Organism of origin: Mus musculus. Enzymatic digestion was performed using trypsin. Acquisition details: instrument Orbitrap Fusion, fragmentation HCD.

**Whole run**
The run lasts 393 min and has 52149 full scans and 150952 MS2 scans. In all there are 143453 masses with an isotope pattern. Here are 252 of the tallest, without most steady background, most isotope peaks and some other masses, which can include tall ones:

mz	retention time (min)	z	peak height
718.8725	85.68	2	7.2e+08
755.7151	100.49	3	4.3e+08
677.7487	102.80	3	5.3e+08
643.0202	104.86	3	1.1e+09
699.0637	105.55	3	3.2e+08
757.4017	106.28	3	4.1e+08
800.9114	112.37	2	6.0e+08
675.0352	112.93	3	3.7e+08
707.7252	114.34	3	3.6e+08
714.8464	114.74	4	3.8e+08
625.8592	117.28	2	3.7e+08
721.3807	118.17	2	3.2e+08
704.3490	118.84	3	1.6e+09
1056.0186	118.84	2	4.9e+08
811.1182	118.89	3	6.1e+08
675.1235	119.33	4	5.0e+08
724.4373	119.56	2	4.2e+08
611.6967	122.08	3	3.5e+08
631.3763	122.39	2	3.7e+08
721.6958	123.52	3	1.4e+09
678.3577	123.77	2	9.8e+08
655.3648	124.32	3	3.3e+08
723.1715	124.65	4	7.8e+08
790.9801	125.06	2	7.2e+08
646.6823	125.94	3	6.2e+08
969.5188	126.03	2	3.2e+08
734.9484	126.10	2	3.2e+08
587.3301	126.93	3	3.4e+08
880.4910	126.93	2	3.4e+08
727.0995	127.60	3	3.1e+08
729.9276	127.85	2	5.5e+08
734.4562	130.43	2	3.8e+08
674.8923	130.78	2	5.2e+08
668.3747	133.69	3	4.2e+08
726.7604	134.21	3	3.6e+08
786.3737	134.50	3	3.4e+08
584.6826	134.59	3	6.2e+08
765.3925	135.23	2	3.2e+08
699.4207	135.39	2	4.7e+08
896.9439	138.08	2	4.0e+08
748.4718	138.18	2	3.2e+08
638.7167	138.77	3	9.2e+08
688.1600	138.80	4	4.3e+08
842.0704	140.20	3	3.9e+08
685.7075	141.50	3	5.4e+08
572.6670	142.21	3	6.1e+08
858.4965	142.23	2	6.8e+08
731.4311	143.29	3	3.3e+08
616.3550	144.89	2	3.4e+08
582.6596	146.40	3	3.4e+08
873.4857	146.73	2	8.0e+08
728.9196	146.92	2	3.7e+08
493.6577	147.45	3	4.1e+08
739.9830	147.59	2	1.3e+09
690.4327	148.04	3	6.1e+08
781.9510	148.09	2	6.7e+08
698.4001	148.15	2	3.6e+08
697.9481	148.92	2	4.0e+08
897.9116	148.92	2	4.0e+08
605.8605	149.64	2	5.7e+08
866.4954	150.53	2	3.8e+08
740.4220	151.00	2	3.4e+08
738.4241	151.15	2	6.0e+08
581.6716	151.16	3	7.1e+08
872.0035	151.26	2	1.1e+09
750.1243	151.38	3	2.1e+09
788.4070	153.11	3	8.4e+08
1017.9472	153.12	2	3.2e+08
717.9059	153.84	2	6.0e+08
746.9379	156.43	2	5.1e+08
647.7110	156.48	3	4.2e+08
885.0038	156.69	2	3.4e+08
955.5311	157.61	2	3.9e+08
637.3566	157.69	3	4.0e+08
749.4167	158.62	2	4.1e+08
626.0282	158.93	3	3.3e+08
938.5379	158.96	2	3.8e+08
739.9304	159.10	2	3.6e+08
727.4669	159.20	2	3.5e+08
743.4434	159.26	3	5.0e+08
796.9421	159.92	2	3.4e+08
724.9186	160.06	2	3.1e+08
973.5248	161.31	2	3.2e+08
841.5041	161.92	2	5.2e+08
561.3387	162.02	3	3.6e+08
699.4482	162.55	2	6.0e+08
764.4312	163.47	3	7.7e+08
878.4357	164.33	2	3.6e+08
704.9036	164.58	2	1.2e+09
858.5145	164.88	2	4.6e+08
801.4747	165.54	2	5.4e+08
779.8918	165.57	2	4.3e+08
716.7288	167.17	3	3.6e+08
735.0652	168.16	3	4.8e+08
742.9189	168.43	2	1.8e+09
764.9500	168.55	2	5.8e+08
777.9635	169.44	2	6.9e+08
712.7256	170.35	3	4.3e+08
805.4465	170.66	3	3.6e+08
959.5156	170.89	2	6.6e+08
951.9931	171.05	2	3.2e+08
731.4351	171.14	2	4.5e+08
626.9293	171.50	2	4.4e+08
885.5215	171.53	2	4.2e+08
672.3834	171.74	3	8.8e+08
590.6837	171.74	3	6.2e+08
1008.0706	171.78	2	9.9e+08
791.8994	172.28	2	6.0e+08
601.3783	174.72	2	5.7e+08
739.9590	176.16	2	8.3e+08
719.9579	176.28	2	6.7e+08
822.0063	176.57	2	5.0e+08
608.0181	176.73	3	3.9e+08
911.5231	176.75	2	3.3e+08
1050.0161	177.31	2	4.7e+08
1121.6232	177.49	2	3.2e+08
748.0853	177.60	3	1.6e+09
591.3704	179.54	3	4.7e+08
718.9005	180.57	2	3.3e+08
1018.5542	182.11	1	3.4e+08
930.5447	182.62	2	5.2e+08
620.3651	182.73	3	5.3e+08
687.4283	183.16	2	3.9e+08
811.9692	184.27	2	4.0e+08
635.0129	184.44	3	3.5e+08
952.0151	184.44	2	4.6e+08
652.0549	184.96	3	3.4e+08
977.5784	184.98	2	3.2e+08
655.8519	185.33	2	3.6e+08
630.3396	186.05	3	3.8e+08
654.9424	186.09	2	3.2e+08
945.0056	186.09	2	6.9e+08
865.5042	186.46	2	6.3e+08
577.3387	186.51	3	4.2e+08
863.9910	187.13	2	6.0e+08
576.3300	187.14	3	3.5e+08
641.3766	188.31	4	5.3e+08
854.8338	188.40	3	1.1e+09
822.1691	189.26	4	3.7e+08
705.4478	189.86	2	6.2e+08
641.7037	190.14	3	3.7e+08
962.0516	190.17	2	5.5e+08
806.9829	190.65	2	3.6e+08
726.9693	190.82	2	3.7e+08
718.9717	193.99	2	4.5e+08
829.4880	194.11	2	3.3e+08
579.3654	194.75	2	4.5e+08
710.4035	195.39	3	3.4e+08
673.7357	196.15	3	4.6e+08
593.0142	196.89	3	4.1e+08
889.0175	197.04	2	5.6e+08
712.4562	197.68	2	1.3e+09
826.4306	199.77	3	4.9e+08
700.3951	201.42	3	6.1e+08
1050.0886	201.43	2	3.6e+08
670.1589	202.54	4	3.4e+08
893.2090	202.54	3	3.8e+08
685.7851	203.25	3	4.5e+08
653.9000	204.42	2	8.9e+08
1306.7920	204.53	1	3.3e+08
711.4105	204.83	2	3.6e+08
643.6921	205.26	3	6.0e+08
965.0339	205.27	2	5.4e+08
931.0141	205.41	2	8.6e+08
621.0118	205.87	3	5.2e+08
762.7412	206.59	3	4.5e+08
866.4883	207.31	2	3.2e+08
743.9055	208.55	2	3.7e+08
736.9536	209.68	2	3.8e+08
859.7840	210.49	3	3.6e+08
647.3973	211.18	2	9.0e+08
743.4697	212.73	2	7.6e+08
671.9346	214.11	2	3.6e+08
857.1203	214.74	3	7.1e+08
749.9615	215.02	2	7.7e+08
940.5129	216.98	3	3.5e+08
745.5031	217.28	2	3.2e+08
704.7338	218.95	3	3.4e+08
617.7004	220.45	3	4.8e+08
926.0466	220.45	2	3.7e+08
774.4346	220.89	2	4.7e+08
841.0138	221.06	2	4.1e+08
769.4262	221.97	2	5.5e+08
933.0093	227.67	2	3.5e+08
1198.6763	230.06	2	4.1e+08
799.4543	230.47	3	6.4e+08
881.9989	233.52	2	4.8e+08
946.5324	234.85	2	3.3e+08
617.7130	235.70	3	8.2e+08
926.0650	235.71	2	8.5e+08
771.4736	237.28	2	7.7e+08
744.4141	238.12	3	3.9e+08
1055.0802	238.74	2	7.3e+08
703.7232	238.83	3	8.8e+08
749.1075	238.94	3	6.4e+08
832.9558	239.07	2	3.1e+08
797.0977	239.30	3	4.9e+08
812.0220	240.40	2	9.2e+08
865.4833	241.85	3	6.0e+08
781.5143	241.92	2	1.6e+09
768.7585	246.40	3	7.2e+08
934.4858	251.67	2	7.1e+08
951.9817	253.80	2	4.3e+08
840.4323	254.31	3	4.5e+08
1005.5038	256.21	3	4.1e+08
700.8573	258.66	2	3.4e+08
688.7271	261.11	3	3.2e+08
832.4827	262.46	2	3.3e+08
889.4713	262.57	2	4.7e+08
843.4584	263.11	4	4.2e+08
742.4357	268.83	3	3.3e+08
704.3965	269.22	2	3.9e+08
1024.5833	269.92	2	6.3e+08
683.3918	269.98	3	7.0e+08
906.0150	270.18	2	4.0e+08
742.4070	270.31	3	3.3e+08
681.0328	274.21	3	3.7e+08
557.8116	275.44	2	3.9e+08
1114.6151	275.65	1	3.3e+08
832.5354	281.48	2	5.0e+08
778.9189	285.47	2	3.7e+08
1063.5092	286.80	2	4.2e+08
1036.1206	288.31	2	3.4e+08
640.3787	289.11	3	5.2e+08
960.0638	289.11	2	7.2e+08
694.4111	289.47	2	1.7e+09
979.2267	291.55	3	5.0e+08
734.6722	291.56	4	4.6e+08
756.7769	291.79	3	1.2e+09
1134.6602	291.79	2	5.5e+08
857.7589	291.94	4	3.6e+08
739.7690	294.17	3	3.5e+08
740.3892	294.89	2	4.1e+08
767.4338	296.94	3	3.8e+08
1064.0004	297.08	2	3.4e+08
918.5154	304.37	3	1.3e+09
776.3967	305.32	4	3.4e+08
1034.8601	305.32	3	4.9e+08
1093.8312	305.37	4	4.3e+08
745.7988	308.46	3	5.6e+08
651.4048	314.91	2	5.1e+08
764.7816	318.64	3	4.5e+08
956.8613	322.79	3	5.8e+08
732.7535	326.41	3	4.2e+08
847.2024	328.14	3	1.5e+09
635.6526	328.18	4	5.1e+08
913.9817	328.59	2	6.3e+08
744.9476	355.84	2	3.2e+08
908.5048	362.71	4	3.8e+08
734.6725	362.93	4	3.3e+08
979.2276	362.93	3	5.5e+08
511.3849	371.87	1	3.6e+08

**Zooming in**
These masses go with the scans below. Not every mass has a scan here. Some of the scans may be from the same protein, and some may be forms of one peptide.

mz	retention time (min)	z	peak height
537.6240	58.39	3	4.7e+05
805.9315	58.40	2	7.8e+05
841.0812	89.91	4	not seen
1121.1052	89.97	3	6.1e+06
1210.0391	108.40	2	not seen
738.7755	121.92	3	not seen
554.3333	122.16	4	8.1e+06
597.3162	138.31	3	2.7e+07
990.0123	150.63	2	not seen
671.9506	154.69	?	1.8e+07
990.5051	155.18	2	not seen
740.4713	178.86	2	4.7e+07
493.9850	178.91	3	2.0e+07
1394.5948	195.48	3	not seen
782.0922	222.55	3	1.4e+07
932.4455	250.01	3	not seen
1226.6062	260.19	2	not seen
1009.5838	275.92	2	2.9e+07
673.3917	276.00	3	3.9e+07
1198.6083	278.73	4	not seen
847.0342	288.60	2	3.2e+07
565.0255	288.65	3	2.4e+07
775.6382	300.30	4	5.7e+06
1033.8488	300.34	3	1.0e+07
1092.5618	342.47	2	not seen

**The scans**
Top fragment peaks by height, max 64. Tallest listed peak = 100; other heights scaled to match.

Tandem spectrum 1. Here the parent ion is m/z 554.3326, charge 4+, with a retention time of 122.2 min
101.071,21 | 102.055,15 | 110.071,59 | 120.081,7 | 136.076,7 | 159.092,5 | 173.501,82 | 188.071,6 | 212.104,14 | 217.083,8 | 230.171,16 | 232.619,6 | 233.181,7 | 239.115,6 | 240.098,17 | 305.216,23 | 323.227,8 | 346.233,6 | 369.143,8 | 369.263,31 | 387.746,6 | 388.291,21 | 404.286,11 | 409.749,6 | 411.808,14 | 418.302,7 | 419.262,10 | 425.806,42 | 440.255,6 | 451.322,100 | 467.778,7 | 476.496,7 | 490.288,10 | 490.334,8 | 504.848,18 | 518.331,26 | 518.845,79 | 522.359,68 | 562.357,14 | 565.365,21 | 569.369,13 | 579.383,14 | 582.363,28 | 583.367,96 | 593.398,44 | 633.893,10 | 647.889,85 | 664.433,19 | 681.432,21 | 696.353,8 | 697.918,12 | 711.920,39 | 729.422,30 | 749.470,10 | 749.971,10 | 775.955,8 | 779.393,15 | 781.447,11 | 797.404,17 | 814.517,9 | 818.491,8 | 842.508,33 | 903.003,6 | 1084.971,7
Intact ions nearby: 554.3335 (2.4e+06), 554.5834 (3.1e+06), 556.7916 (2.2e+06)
Candidates, best first:
  [+304.2071]-K[+304.2071]LWEEQQAAAK[+304.2071] (confidence 99%)
Ions assigned: 451.322: y1, 522.359: y2, 593.398: y3, 664.433: y4, 369.263: b1 2+, 425.806: b2 2+, 518.845: b3 2+, 583.367: b4 2+, 647.889: b5 2+, 711.920: b6 2+, 775.955: b7 2+, 101.071: immonium Q, 102.055: immonium E, 159.092: immonium W, 305.216: whole tag
Probable co-eluting peptide: [+304.2071]-NVPNLHVMK[+304.2071], 3+, precursor 554.00. Ions: 518.331: b2, 582.363: y2, 681.432: y3, 729.422: b4, 818.491: y4, 842.508: b5

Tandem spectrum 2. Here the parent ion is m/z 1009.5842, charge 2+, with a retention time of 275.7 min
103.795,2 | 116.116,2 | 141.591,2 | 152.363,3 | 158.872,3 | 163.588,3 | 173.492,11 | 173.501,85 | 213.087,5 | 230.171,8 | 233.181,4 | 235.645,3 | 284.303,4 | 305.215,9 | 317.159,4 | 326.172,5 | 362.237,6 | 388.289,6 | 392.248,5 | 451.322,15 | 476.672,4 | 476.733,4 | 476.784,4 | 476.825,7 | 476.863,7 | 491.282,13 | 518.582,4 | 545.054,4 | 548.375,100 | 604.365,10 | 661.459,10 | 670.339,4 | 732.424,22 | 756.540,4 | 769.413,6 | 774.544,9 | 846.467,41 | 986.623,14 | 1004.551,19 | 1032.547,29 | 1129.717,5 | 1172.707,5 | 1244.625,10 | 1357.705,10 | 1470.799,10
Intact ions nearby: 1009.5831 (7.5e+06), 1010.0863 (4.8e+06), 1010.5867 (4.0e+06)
Candidates, best first:
  [+304.2071]-GELQNWPDLLPK[+304.2071] (confidence 99%)
Ions assigned: 451.322: y1, 548.375: y2, 661.459: y3, 774.544: y4, 986.623: y6, 1172.707: y7, 362.237: b1, 491.282: b2, 604.365: b3, 732.424: b4, 846.467: b5, 1032.547: b6, 1244.625: b8, 1357.705: b9, 1470.799: b10, 1004.551: a6, 213.087: internal PD, 326.172: internal PDL, 305.215: whole tag

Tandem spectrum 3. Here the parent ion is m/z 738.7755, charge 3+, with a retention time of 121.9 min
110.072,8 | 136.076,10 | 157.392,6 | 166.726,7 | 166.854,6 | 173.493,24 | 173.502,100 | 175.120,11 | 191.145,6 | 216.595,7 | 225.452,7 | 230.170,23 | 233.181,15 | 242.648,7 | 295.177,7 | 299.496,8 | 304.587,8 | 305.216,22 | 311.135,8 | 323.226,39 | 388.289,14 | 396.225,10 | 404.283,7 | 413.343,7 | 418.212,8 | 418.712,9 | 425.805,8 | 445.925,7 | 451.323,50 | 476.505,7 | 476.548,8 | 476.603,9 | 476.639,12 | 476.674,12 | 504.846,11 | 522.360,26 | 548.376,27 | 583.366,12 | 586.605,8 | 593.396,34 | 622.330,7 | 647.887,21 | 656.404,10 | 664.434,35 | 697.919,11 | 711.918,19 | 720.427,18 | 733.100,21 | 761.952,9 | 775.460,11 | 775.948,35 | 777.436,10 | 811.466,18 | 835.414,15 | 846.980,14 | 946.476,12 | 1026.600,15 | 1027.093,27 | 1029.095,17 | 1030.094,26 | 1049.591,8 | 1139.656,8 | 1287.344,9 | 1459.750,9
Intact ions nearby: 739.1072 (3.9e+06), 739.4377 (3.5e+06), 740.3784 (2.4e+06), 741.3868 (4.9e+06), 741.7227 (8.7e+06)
The same neutral mass as scan 1, in a different charge state and at about the same time. Recurring here: that scan's b4 2+, b5 2+, b6 2+, b7 2+, y1, y2, y3 and y4.
Candidates, best first:
  [+304.2071]-K[+304.2071]LWEEQQAAAK[+304.2071] (confidence 99%)
Ions assigned: 451.323: y1, 522.360: y2, 593.396: y3, 664.434: y4, 1049.591: y7, 425.805: b2 2+, 583.366: b4 2+, 647.887: b5 2+, 711.918: b6 2+, 775.948: b7 2+, 811.466: b8 2+, 846.980: b9 2+, 775.460: y5-NH3, 733.100: precursor-NH3 3+, 305.216: whole tag

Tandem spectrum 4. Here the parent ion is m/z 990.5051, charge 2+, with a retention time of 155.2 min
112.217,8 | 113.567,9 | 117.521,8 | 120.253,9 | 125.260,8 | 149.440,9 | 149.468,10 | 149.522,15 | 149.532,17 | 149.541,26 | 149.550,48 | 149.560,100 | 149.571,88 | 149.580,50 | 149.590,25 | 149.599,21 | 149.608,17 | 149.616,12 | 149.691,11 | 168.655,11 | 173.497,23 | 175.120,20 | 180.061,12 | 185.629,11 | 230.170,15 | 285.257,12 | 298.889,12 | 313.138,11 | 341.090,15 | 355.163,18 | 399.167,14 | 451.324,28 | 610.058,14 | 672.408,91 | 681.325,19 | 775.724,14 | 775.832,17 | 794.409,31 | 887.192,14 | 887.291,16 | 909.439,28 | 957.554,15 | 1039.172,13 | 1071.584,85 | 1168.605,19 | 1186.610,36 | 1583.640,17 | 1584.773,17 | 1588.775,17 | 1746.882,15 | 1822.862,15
Candidates, best first:
  [+304.2071]-SEC[+57.0215]LN[+0.9840]NIGDSSPLIR (confidence 99%)
Ions assigned: 175.120: y1, 672.408: y6, 957.554: y9, 1071.584: y10, 1186.610: y11, 1588.775: y14, 681.325: b3, 794.409: b4, 909.439: b5, 1168.605: y11-H2O

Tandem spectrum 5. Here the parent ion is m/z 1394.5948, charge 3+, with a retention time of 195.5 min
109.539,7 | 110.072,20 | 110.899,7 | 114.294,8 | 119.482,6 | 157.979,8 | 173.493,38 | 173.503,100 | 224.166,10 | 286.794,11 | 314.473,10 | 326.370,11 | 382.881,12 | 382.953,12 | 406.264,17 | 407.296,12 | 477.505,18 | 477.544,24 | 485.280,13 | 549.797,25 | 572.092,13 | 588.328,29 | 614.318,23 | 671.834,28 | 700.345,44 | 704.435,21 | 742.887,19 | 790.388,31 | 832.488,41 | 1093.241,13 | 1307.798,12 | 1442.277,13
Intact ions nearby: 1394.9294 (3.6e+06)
Candidates, best first:
  [+304.2071]-TVAQQHEEDGIEEEDDDDDEIDDDDTISDWNLR selected as M+1 (confidence 90%)
Ions assigned: 588.328: y4, 790.388: y6, 406.264: b1, 704.435: b4, 832.488: b5, 485.280: b6 2+, 549.797: b7 2+, 614.318: b8 2+, 671.834: b9 2+, 700.345: b10 2+, 110.072: immonium H

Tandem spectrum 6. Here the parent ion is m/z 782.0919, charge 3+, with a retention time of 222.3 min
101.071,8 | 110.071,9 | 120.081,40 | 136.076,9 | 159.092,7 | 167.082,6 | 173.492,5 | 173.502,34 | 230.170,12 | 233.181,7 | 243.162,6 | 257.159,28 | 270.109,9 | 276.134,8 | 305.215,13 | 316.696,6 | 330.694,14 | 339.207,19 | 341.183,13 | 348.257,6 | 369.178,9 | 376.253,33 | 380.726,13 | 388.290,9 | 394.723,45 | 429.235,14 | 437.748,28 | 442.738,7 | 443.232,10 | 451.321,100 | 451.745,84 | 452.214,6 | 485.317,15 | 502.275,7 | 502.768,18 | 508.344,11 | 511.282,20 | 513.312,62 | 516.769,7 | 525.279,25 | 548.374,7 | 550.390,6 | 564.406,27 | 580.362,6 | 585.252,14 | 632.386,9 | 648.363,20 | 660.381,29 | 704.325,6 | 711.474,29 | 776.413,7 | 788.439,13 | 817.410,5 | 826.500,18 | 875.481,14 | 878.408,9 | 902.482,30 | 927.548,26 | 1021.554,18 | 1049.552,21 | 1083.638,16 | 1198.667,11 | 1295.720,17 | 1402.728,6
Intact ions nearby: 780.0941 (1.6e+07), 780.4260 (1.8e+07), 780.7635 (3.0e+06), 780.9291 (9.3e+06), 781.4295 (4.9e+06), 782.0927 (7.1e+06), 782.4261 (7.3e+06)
Candidates, best first:
  [+304.2071]-AHFQNFPN[+0.9840]GVTDFIK[+304.2071] (confidence 99%)
Ions assigned: 451.321: y1, 564.406: y2, 711.474: y3, 826.500: y4, 927.548: y5, 1083.638: y7, 1198.667: y8, 1295.720: y9, 648.363: y9 2+, 376.253: b1, 513.312: b2, 257.159: b2 2+, 660.381: b3, 330.694: b3 2+, 788.439: b4, 394.723: b4 2+, 902.482: b5, 451.745: b5 2+, 1049.552: b6, 525.279: b6 2+, 817.410: b12 2+, 442.738: b5-H2O 2+, 443.232: b5-NH3 2+, 516.769: b6-NH3 2+, 348.257: a1, 485.317: a2, 632.386: a3, 1021.554: a6, 776.413: precursor-NH3 3+, 270.109: internal PN[+0.9840]G, 276.134: internal FQ, 369.178: internal PN[+0.9840]GV, 585.252: internal PN[+0.9840]GVTD, 101.071: immonium Q, 110.071: immonium H, 120.081: immonium F, 305.215: whole tag

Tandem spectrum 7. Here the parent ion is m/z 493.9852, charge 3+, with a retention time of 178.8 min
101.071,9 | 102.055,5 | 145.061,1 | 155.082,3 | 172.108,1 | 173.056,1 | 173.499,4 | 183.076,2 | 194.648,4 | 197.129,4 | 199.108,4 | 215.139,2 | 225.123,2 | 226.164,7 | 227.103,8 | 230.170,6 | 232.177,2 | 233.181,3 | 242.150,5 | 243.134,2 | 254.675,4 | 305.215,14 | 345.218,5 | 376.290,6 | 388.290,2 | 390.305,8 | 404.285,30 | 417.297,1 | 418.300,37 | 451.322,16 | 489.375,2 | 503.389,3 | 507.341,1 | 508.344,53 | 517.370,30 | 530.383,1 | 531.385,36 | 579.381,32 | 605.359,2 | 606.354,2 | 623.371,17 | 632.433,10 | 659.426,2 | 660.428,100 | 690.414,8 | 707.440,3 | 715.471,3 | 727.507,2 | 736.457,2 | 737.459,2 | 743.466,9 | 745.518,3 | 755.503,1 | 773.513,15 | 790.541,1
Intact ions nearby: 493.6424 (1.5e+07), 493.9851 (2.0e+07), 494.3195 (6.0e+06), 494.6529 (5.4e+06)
Candidates, best first:
  [+304.2071]-LLELQAGK[+304.2071] (confidence 99%)
Ions assigned: 451.322: y1, 226.164: y1 2+, 508.344: y2, 254.675: y2 2+, 579.381: y3, 707.440: y4, 418.300: b1, 531.385: b2, 660.428: b3, 773.513: b4, 690.414: y4-NH3, 755.503: b4-H2O, 390.305: a1, 503.389: a2, 632.433: a3, 745.518: a4, 215.139: internal LE-CO, 225.123: internal LE-H2O, 242.150: internal LQ, 243.134: internal LE, 101.071: immonium Q, 102.055: immonium E, 305.215: whole tag

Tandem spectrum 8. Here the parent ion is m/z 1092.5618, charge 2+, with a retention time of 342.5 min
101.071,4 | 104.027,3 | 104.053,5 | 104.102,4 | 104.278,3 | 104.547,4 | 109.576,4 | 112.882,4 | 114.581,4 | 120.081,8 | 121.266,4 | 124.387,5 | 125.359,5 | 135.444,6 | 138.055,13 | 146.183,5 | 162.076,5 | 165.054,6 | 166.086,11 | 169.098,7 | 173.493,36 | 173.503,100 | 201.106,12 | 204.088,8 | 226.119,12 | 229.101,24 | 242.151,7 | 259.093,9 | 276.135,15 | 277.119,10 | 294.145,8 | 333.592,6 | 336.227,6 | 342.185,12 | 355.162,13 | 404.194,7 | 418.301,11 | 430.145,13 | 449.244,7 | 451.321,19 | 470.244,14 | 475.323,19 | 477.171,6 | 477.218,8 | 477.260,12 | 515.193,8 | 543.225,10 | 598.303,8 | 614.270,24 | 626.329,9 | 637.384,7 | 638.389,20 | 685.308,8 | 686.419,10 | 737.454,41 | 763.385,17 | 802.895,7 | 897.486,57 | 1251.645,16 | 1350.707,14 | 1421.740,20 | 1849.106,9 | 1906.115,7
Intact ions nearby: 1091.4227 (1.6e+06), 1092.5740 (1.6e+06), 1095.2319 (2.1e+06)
Candidates, best first:
  [+304.2071]-LGYVC[+57.0215]PQEVAPMLQQF (confidence 99%)
Ions assigned: 166.086: y1, 294.145: y2, 763.385: y6, 418.301: b1, 475.323: b2, 638.389: b3, 737.454: b4, 897.486: b5, 1251.645: b8, 1350.707: b9, 1421.740: b10, 276.135: y2-H2O, 277.119: y2-NH3, 404.194: y3-H2O, 342.185: internal PML, 355.162: internal PQE, 470.244: internal PMLQ, 515.193: internal C[+57.0215]PQE, 598.303: internal PMLQQ, 101.071: immonium Q, 104.053: immonium M, 120.081: immonium F

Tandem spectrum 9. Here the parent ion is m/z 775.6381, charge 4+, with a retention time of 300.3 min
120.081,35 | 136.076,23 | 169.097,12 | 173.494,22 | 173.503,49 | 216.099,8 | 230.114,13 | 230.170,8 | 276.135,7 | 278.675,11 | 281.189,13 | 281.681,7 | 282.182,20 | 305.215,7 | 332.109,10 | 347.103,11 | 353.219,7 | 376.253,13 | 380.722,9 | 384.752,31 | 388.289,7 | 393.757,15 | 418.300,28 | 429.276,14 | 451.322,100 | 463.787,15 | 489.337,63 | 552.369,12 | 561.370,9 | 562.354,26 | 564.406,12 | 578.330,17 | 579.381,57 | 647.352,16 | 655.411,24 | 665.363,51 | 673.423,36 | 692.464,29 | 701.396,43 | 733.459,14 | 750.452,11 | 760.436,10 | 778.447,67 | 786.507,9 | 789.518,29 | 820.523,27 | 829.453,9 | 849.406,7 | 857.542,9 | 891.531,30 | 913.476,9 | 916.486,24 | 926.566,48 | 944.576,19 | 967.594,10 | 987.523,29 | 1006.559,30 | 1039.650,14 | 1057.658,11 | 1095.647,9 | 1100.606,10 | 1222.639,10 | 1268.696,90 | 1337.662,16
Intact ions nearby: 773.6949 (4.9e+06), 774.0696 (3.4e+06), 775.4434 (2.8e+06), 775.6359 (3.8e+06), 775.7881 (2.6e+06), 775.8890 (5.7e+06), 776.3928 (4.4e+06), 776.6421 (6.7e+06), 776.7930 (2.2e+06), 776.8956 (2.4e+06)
Candidates, best first:
  [+304.2071]-LC[+57.0215]SLLDSEDYNTC[+57.0215]EGAFGALQK[+304.2071] (confidence 99%)
Ions assigned: 451.322: y1, 579.381: y2, 692.464: y3, 820.523: y5, 967.594: y6, 1095.647: y8, 418.300: b1, 578.330: b2, 665.363: b3, 778.447: b4, 891.531: b5, 1006.559: b6, 1222.639: b8, 1337.662: b9, 561.370: y2-H2O, 562.354: y2-NH3, 281.681: y2-NH3 2+, 647.352: b3-H2O, 760.436: b4-H2O, 750.452: a4, 216.099: internal NT, 276.135: internal GAF, 332.109: internal DSE, 347.103: internal C[+57.0215]EG, 120.081: immonium F, 136.076: immonium Y, 305.215: whole tag

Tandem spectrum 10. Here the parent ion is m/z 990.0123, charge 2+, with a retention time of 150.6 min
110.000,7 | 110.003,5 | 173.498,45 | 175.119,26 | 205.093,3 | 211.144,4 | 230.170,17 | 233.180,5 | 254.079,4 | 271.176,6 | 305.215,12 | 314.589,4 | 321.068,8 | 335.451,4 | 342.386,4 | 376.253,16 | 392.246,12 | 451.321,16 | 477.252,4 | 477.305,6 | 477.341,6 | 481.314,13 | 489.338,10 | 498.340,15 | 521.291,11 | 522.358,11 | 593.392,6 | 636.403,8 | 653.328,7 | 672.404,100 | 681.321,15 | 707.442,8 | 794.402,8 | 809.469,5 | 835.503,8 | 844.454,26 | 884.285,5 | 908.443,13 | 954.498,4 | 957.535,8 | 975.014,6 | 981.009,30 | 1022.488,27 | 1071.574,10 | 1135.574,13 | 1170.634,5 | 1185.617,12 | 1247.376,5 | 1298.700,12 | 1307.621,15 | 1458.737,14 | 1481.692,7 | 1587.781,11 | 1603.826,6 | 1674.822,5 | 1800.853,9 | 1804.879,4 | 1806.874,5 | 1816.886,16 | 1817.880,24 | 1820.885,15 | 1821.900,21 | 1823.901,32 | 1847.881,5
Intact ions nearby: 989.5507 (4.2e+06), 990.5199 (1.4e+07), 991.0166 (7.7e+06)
Relative to scan 4, this peptide measures about 0.99 Da lighter. Recurring here: scan 4's b3, b4, y1, y6, y9 and y10. Moved by the same mass: that scan's b5 to 908.443, y11 to 1185.617, y14 to 1587.781.
Candidates, best first:
  [+304.2071]-SEC[+57.0215]LNNIGDSSPLIR (confidence 99%)
Ions assigned: 175.119: y1, 498.340: y4, 672.404: y6, 844.454: y8, 957.535: y9, 1071.574: y10, 1185.617: y11, 1298.700: y12, 1458.737: y13, 1587.781: y14, 392.246: b1, 521.291: b2, 681.321: b3, 794.402: b4, 908.443: b5, 1022.488: b6, 1135.574: b7, 1307.621: b9, 1481.692: b11, 271.176: y2-NH3, 481.314: y4-NH3, 653.328: a3, 981.009: precursor-H2O 2+, 211.144: internal PL, 305.215: whole tag

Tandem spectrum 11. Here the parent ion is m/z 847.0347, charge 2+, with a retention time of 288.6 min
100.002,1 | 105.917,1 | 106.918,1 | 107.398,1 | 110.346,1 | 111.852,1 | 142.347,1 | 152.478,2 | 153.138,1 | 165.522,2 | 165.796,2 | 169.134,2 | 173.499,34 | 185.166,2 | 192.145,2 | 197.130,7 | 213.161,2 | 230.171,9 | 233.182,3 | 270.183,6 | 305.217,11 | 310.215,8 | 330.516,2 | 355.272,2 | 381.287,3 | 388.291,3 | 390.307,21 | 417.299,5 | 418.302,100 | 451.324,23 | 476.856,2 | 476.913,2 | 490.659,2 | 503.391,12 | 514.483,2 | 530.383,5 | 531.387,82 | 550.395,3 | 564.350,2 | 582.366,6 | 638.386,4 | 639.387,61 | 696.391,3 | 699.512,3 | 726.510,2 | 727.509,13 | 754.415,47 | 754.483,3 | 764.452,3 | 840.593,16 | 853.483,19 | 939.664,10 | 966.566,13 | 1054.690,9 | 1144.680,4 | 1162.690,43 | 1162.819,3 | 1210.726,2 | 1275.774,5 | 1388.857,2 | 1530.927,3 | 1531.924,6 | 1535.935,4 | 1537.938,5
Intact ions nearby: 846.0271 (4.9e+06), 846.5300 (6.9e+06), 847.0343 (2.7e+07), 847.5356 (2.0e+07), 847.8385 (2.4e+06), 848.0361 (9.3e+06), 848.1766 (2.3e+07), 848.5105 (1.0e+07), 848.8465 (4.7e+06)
Candidates, best first:
  [+304.2071]-LIPVLVN[+0.9840]GMK[+304.2071] (confidence 99%)
Ions assigned: 451.324: y1, 582.366: y2, 639.387: y3, 754.415: y4, 853.483: y5, 966.566: y6, 1162.690: y8, 1275.774: y9, 638.386: y9 2+, 418.302: b1, 531.387: b2, 727.509: b4, 840.593: b5, 939.664: b6, 1054.690: b7, 390.307: a1, 503.391: a2, 699.512: a4, 169.134: internal PV-CO, 185.166: internal VL-CO, 197.130: internal PV, 213.161: internal VL, 310.215: internal IPV, 305.217: whole tag

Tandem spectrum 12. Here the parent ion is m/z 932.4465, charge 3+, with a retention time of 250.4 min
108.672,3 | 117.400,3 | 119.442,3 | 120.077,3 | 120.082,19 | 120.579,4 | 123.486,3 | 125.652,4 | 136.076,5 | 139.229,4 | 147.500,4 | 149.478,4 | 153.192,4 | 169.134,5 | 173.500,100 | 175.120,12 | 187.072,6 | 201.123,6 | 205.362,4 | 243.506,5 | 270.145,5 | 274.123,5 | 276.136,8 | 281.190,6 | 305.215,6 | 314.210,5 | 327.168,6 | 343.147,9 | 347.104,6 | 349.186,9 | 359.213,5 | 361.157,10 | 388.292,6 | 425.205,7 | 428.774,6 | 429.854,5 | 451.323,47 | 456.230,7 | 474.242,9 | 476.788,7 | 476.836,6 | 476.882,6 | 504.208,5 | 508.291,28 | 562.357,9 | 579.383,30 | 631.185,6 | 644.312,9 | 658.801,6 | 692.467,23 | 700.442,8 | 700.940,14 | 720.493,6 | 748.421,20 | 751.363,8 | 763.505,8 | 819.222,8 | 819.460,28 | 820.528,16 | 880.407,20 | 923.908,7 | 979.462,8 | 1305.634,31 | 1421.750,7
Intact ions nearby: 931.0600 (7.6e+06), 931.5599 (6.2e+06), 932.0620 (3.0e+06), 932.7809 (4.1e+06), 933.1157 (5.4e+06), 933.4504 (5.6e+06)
Compared with scan 9, this peptide measures about 304.21 Da lighter. The peaks in common include scan 9's y1, y2, y3 and y5. Moved by the same mass: scan 9's b2 to 274.123, b3 to 361.157, b4 to 474.242.
Candidates, best first:
  LC[+57.0215]SLLDSEDYNTC[+57.0215]EGAFGALQK[+304.2071] (confidence 90%)
Ions assigned: 451.323: y1, 579.383: y2, 692.467: y3, 763.505: y4, 820.528: y5, 274.123: b2, 361.157: b3, 474.242: b4, 562.357: y2-NH3, 343.147: b3-H2O, 456.230: b4-H2O, 276.136: internal GAF, 314.210: internal SLL, 347.104: internal C[+57.0215]EG, 120.082: immonium F, 136.076: immonium Y, 305.215: whole tag

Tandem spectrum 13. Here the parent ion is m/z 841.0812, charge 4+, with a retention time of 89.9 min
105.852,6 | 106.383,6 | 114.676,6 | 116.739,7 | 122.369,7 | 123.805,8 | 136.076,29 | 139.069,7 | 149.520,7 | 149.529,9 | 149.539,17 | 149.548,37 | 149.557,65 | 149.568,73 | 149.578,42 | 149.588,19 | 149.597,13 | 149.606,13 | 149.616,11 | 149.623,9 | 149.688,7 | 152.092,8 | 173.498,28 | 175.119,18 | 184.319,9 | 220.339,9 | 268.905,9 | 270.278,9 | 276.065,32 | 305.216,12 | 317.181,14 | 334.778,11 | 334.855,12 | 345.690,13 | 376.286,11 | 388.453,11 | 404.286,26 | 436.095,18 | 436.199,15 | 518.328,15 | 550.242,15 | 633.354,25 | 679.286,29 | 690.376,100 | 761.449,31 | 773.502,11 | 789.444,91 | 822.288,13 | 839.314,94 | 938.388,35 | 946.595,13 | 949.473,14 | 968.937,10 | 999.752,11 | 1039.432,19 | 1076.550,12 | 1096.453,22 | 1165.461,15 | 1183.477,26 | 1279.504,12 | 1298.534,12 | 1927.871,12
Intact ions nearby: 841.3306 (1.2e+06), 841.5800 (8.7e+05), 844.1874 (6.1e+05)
Candidates, best first:
  [+304.2071]-VNDGVC[+57.0215]DC[+57.0215]C[+57.0215]DGTDEYNSGTVC[+57.0215]ENTC[+57.0215]R (confidence 99%)
Ions assigned: 175.119: y1, 436.199: y3, 550.242: y4, 679.286: y5, 839.314: y6, 938.388: y7, 1039.432: y8, 1096.453: y9, 1183.477: y10, 404.286: b1, 518.328: b2, 633.354: b3, 690.376: b4, 789.444: b5, 949.473: b6, 822.288: y6-NH3, 376.286: a1, 761.449: a5, 276.065: internal C[+57.0215]D, 436.095: internal C[+57.0215]DC[+57.0215], 136.076: immonium Y, 305.216: whole tag

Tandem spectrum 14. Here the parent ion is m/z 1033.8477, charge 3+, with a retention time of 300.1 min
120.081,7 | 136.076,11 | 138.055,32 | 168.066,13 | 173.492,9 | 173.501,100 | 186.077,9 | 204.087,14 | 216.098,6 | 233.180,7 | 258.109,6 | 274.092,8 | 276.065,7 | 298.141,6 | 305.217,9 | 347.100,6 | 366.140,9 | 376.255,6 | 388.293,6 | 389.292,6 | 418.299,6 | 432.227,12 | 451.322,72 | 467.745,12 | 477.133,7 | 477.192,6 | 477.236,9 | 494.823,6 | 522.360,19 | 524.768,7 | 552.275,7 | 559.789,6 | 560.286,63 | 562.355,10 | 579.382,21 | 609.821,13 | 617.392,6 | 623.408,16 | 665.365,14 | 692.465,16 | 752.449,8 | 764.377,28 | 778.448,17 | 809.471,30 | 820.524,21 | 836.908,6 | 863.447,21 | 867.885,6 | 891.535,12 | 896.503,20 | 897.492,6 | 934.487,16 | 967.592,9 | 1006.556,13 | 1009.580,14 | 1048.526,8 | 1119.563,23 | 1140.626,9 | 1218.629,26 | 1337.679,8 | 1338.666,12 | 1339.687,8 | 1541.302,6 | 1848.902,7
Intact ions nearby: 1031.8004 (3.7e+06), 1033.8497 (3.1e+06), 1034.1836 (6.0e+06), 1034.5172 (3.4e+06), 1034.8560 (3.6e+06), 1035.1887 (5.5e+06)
The same neutral mass as scan 9, at another charge and at about the same time. The peaks in common include scan 9's b4, b5, b6, y1, y2, y3, y5 and y6.
Candidates, best first:
  [+304.2071]-LC[+57.0215]SLLDSEDYNTC[+57.0215]EGAFGALQK[+304.2071] (confidence 99%)
Ions assigned: 451.322: y1, 579.382: y2, 692.465: y3, 820.524: y5, 967.592: y6, 418.299: b1, 665.365: b3, 778.448: b4, 891.535: b5, 1006.556: b6, 562.355: y2-NH3, 258.109: internal EGA, 120.081: immonium F, 136.076: immonium Y, 305.217: whole tag

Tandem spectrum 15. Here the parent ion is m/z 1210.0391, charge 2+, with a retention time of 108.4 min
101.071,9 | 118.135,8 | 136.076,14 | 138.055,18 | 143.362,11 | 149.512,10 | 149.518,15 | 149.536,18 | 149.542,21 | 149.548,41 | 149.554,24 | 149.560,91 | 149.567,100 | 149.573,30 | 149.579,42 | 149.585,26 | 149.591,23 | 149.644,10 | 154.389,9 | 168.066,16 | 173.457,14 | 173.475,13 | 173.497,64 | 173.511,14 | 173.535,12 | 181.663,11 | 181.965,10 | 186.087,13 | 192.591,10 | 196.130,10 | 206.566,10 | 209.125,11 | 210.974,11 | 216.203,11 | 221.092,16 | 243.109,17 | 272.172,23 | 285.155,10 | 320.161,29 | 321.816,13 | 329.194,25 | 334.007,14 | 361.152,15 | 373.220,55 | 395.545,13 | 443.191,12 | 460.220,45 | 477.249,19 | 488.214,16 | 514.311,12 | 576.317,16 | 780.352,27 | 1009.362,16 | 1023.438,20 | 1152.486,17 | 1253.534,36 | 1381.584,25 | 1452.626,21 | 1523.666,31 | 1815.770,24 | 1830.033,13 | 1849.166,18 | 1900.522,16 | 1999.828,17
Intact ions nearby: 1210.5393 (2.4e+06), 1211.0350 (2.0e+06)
Candidates, best first:
  [+304.2071]-N[+0.9840]EGETASEGDSVDSETSFPR (confidence 40%)
Ions assigned: 272.172: y2, 1999.828: y19

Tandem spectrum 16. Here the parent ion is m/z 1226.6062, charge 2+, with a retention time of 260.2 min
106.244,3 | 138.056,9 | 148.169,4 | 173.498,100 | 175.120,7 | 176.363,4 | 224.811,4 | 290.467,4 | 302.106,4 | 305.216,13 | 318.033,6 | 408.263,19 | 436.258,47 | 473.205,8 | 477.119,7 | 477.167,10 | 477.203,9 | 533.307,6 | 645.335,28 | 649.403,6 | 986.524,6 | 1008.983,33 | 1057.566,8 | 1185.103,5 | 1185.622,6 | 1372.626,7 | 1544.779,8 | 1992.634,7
Candidates, best first:
  [+304.2071]-MPPYDEETQAIIDAAQEAR (confidence 90%)
Ions assigned: 175.120: y1, 645.335: y6, 986.524: y9, 1057.566: y10, 1185.622: y11, 1544.779: y14, 1008.983: y18 2+, 436.258: b1, 533.307: b2, 408.263: a1, 473.205: internal PPYD, 305.216: whole tag

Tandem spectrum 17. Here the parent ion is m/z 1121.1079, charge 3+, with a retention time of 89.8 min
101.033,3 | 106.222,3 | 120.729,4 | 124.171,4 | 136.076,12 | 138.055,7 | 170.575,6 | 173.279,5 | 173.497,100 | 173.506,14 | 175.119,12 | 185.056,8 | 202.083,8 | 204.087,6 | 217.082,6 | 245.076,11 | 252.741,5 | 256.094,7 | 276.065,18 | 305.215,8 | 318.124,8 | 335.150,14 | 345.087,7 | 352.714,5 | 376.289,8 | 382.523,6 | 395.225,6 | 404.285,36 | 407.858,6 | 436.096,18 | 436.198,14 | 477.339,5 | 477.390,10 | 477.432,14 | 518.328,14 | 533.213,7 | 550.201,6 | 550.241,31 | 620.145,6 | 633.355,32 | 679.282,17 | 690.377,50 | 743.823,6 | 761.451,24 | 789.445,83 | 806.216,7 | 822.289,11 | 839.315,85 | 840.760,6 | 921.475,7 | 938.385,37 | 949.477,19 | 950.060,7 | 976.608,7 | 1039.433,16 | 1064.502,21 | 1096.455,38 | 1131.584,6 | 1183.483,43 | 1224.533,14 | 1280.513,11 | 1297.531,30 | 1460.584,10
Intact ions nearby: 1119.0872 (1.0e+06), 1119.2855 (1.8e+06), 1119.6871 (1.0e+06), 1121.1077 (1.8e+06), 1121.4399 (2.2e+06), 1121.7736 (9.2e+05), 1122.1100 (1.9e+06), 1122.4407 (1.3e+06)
Same neutral mass as scan 13, in a different charge state and at about the same time. Recurring here: scan 13's y3, y4, y5, y6, y7, y8, y9 and y10.
Candidates, best first:
  [+304.2071]-VNDGVC[+57.0215]DC[+57.0215]C[+57.0215]DGTDEYNSGTVC[+57.0215]ENTC[+57.0215]R (confidence 99%)
Ions assigned: 175.119: y1, 335.150: y2, 436.198: y3, 550.241: y4, 679.282: y5, 839.315: y6, 938.385: y7, 1039.433: y8, 1096.455: y9, 1183.483: y10, 1297.531: y11, 1460.584: y12, 404.285: b1, 518.328: b2, 633.355: b3, 690.377: b4, 789.445: b5, 949.477: b6, 1064.502: b7, 1224.533: b8, 318.124: y2-NH3, 533.213: y4-NH3, 822.289: y6-NH3, 1280.513: y11-NH3, 376.289: a1, 761.451: a5, 921.475: a6, 202.083: internal NS, 217.082: internal TD, 245.076: internal DE, 276.065: internal C[+57.0215]D, 436.096: internal C[+57.0215]DC[+57.0215], 136.076: immonium Y, 305.215: whole tag

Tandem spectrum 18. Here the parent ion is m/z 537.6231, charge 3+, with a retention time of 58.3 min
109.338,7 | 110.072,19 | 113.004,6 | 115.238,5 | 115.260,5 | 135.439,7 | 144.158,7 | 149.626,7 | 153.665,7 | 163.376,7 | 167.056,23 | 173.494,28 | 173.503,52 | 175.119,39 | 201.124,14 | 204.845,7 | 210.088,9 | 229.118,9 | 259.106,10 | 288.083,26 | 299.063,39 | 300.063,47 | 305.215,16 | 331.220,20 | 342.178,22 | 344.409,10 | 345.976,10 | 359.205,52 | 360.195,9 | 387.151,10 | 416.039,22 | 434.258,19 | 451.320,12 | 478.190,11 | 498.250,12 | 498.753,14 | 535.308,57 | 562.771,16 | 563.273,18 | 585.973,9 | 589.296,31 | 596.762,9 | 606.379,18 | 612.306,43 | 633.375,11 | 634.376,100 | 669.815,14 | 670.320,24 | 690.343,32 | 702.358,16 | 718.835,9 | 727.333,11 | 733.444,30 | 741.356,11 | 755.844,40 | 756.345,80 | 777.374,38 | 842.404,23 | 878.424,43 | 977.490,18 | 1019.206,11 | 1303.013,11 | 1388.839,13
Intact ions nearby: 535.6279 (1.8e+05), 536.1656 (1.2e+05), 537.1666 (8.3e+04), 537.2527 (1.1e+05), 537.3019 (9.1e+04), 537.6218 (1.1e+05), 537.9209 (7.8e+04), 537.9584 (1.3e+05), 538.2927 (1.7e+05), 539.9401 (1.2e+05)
Candidates, best first:
  [+304.2071]-ETVVTSTTEPSR (confidence 99%)
Ions assigned: 175.119: y1, 359.205: y3, 589.296: y5, 690.343: y6, 777.374: y7, 878.424: y8, 977.490: y9, 434.258: b1, 535.308: b2, 634.376: b3, 733.444: b4, 342.178: y3-NH3, 606.379: a3, 305.215: whole tag

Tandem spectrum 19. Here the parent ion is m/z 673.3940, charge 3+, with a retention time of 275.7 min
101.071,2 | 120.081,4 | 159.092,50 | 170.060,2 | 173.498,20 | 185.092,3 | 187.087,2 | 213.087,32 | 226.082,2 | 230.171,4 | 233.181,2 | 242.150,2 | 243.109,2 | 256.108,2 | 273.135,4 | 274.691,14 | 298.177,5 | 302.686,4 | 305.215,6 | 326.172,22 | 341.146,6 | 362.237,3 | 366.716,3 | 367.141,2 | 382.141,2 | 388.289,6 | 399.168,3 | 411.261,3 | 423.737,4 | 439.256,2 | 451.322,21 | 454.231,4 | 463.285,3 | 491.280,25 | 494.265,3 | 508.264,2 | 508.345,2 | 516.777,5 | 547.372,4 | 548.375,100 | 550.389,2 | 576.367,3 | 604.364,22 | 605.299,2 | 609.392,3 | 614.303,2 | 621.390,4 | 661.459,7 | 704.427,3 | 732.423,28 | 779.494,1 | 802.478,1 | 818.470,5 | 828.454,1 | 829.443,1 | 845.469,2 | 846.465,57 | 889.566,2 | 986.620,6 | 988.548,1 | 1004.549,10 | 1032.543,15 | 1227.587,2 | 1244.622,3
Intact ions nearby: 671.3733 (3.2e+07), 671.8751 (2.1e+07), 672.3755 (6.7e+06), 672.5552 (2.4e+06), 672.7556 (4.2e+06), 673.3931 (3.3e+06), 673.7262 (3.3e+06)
The same neutral mass as scan 2, at another charge and at about the same time. Recurring here: that scan's b4, b5, b6, b8, y1, y2, y3 and y6.
Candidates, best first:
  [+304.2071]-GELQNWPDLLPK[+304.2071] (confidence 99%)
Ions assigned: 451.322: y1, 548.375: y2, 274.691: y2 2+, 661.459: y3, 889.566: y5, 986.620: y6, 362.237: b1, 491.280: b2, 604.364: b3, 732.423: b4, 846.465: b5, 1032.543: b6, 1244.622: b8, 828.454: b5-H2O, 829.443: b5-NH3, 463.285: a2, 576.367: a3, 704.427: a4, 818.470: a5, 1004.549: a6, 185.092: internal PD-CO, 213.087: internal PD, 242.150: internal LQ, 243.109: internal QN, 326.172: internal PDL, 399.168: internal WPD, 439.256: internal PDLL, 101.071: immonium Q, 159.092: immonium W, 305.215: whole tag

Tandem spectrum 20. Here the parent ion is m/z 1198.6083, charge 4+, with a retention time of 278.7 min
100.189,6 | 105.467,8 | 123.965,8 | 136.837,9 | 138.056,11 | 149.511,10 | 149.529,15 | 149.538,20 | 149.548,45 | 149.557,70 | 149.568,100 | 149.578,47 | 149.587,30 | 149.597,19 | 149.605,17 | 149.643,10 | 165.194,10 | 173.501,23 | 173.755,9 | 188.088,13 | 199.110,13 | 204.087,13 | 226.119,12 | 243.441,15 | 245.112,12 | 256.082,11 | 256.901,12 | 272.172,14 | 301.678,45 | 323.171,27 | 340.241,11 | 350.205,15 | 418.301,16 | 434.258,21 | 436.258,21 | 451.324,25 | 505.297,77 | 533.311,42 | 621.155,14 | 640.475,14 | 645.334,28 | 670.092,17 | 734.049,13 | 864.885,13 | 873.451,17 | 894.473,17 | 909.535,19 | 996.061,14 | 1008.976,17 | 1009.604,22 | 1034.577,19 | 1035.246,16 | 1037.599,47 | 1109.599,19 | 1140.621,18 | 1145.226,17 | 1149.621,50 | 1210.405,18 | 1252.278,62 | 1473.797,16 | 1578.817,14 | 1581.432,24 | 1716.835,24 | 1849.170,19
Candidates, best first:
  [+304.2071]-EAPPPLQPPQPPSPTEDEK[+304.2071]MPPYDEETQAIIDAAQEAR (confidence 60%)
Ions assigned: 645.334: y6, 323.171: y6 2+, 873.451: y8, 1008.976: y18 2+, 1716.835: y28 2+, 1252.278: y31 3+, 434.258: b1, 505.297: b2, 909.535: b6, 1037.599: b7, 1009.604: a7, 436.258: internal PPLQ, 533.311: internal PPPLQ

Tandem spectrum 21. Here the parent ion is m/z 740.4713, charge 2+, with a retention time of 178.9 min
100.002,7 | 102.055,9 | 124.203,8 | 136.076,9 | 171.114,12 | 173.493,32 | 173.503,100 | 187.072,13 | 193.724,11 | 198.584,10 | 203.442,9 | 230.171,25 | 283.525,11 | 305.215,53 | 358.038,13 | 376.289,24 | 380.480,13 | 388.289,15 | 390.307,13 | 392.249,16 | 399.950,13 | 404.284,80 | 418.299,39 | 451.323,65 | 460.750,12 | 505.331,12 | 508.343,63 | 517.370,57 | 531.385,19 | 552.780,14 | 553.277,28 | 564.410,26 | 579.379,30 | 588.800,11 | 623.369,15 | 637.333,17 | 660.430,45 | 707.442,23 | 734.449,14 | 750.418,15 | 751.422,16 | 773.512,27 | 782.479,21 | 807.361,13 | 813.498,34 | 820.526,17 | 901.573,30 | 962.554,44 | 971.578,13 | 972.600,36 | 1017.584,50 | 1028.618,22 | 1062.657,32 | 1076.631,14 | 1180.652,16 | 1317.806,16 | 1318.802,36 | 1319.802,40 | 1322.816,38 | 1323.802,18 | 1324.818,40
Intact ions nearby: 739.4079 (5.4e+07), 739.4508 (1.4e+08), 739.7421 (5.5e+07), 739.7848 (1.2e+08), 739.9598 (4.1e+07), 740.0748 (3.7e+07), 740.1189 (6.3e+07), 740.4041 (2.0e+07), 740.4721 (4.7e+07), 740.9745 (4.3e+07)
The same neutral mass as scan 7, at another charge and at about the same time. Recurring here: scan 7's b1, b2, b3, b4, y1, y2, y3 and y4.
Candidates, best first:
  [+304.2071]-LLELQAGK[+304.2071] (confidence 99%)
Ions assigned: 451.323: y1, 508.343: y2, 579.379: y3, 707.442: y4, 820.526: y5, 1062.657: y7, 418.299: b1, 531.385: b2, 660.430: b3, 773.512: b4, 901.573: b5, 972.600: b6, 390.307: a1, 102.055: immonium E, 305.215: whole tag

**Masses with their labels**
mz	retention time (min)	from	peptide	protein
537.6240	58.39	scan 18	[+304.2071]-ETVVTSTTEPSR	Prkcsh
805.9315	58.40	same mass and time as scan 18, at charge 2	[+304.2071]-ETVVTSTTEPSR	Prkcsh
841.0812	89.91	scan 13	[+304.2071]-VNDGVC[+57.0215]DC[+57.0215]C[+57.0215]DGTDEYNSGTVC[+57.0215]ENTC[+57.0215]R	Prkcsh
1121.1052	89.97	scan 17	[+304.2071]-VNDGVC[+57.0215]DC[+57.0215]C[+57.0215]DGTDEYNSGTVC[+57.0215]ENTC[+57.0215]R	Prkcsh
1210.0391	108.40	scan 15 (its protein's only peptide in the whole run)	[+304.2071]-N[+0.9840]EGETASEGDSVDSETSFPR (only a guess)	Cmya5, if the peptide is right (rests on one peptide)
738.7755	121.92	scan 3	[+304.2071]-K[+304.2071]LWEEQQAAAK[+304.2071]	Prkcsh
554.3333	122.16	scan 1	[+304.2071]-K[+304.2071]LWEEQQAAAK[+304.2071]	Prkcsh
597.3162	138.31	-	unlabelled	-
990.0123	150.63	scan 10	[+304.2071]-SEC[+57.0215]LNNIGDSSPLIR	Tnpo1
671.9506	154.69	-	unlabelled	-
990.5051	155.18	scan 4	[+304.2071]-SEC[+57.0215]LN[+0.9840]NIGDSSPLIR	Tnpo1
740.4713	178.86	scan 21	[+304.2071]-LLELQAGK[+304.2071]	Prkcsh
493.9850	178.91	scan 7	[+304.2071]-LLELQAGK[+304.2071]	Prkcsh
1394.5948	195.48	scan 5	[+304.2071]-TVAQQHEEDGIEEEDDDDDEIDDDDTISDWNLR selected as M+1	Tnpo1
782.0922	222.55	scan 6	[+304.2071]-AHFQNFPN[+0.9840]GVTDFIK[+304.2071]	Tnpo1
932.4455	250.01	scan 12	LC[+57.0215]SLLDSEDYNTC[+57.0215]EGAFGALQK[+304.2071]	Tnpo1
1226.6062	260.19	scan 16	[+304.2071]-MPPYDEETQAIIDAAQEAR	Prkcsh
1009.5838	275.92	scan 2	[+304.2071]-GELQNWPDLLPK[+304.2071]	Tnpo1
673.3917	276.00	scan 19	[+304.2071]-GELQNWPDLLPK[+304.2071]	Tnpo1
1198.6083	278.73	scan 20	[+304.2071]-EAPPPLQPPQPPSPTEDEK[+304.2071]MPPYDEETQAIIDAAQEAR (uncertain)	Prkcsh, if the peptide is right
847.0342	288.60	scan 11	[+304.2071]-LIPVLVN[+0.9840]GMK[+304.2071]	Tnpo1
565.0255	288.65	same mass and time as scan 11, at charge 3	[+304.2071]-LIPVLVN[+0.9840]GMK[+304.2071]	Tnpo1
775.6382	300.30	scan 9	[+304.2071]-LC[+57.0215]SLLDSEDYNTC[+57.0215]EGAFGALQK[+304.2071]	Tnpo1
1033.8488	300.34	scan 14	[+304.2071]-LC[+57.0215]SLLDSEDYNTC[+57.0215]EGAFGALQK[+304.2071]	Tnpo1
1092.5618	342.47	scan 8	[+304.2071]-LGYVC[+57.0215]PQEVAPMLQQF	Tnpo1 (or a close relative)

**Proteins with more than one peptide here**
- Scans 1, 3, 7, 13, 16, 17, 18 and 21: 5 peptides of Glucosidase 2 subunit beta (Prkcsh, O08795). These scans cover residues 92-117, 159-166, 196-206, 349-367 and 481-492 of its 521 residues. Scan 20 may belong here too.
- Scans 2, 4, 5, 6, 8, 9, 10, 11, 12, 14 and 19: 7 peptides of Transportin-1 (Tnpo1, Q8BFY9). These scans cover residues 86-115, 129-162, 308-317, 352-384 and 786-801 of its 898 residues. 1 of the peptides could also come from a close relative.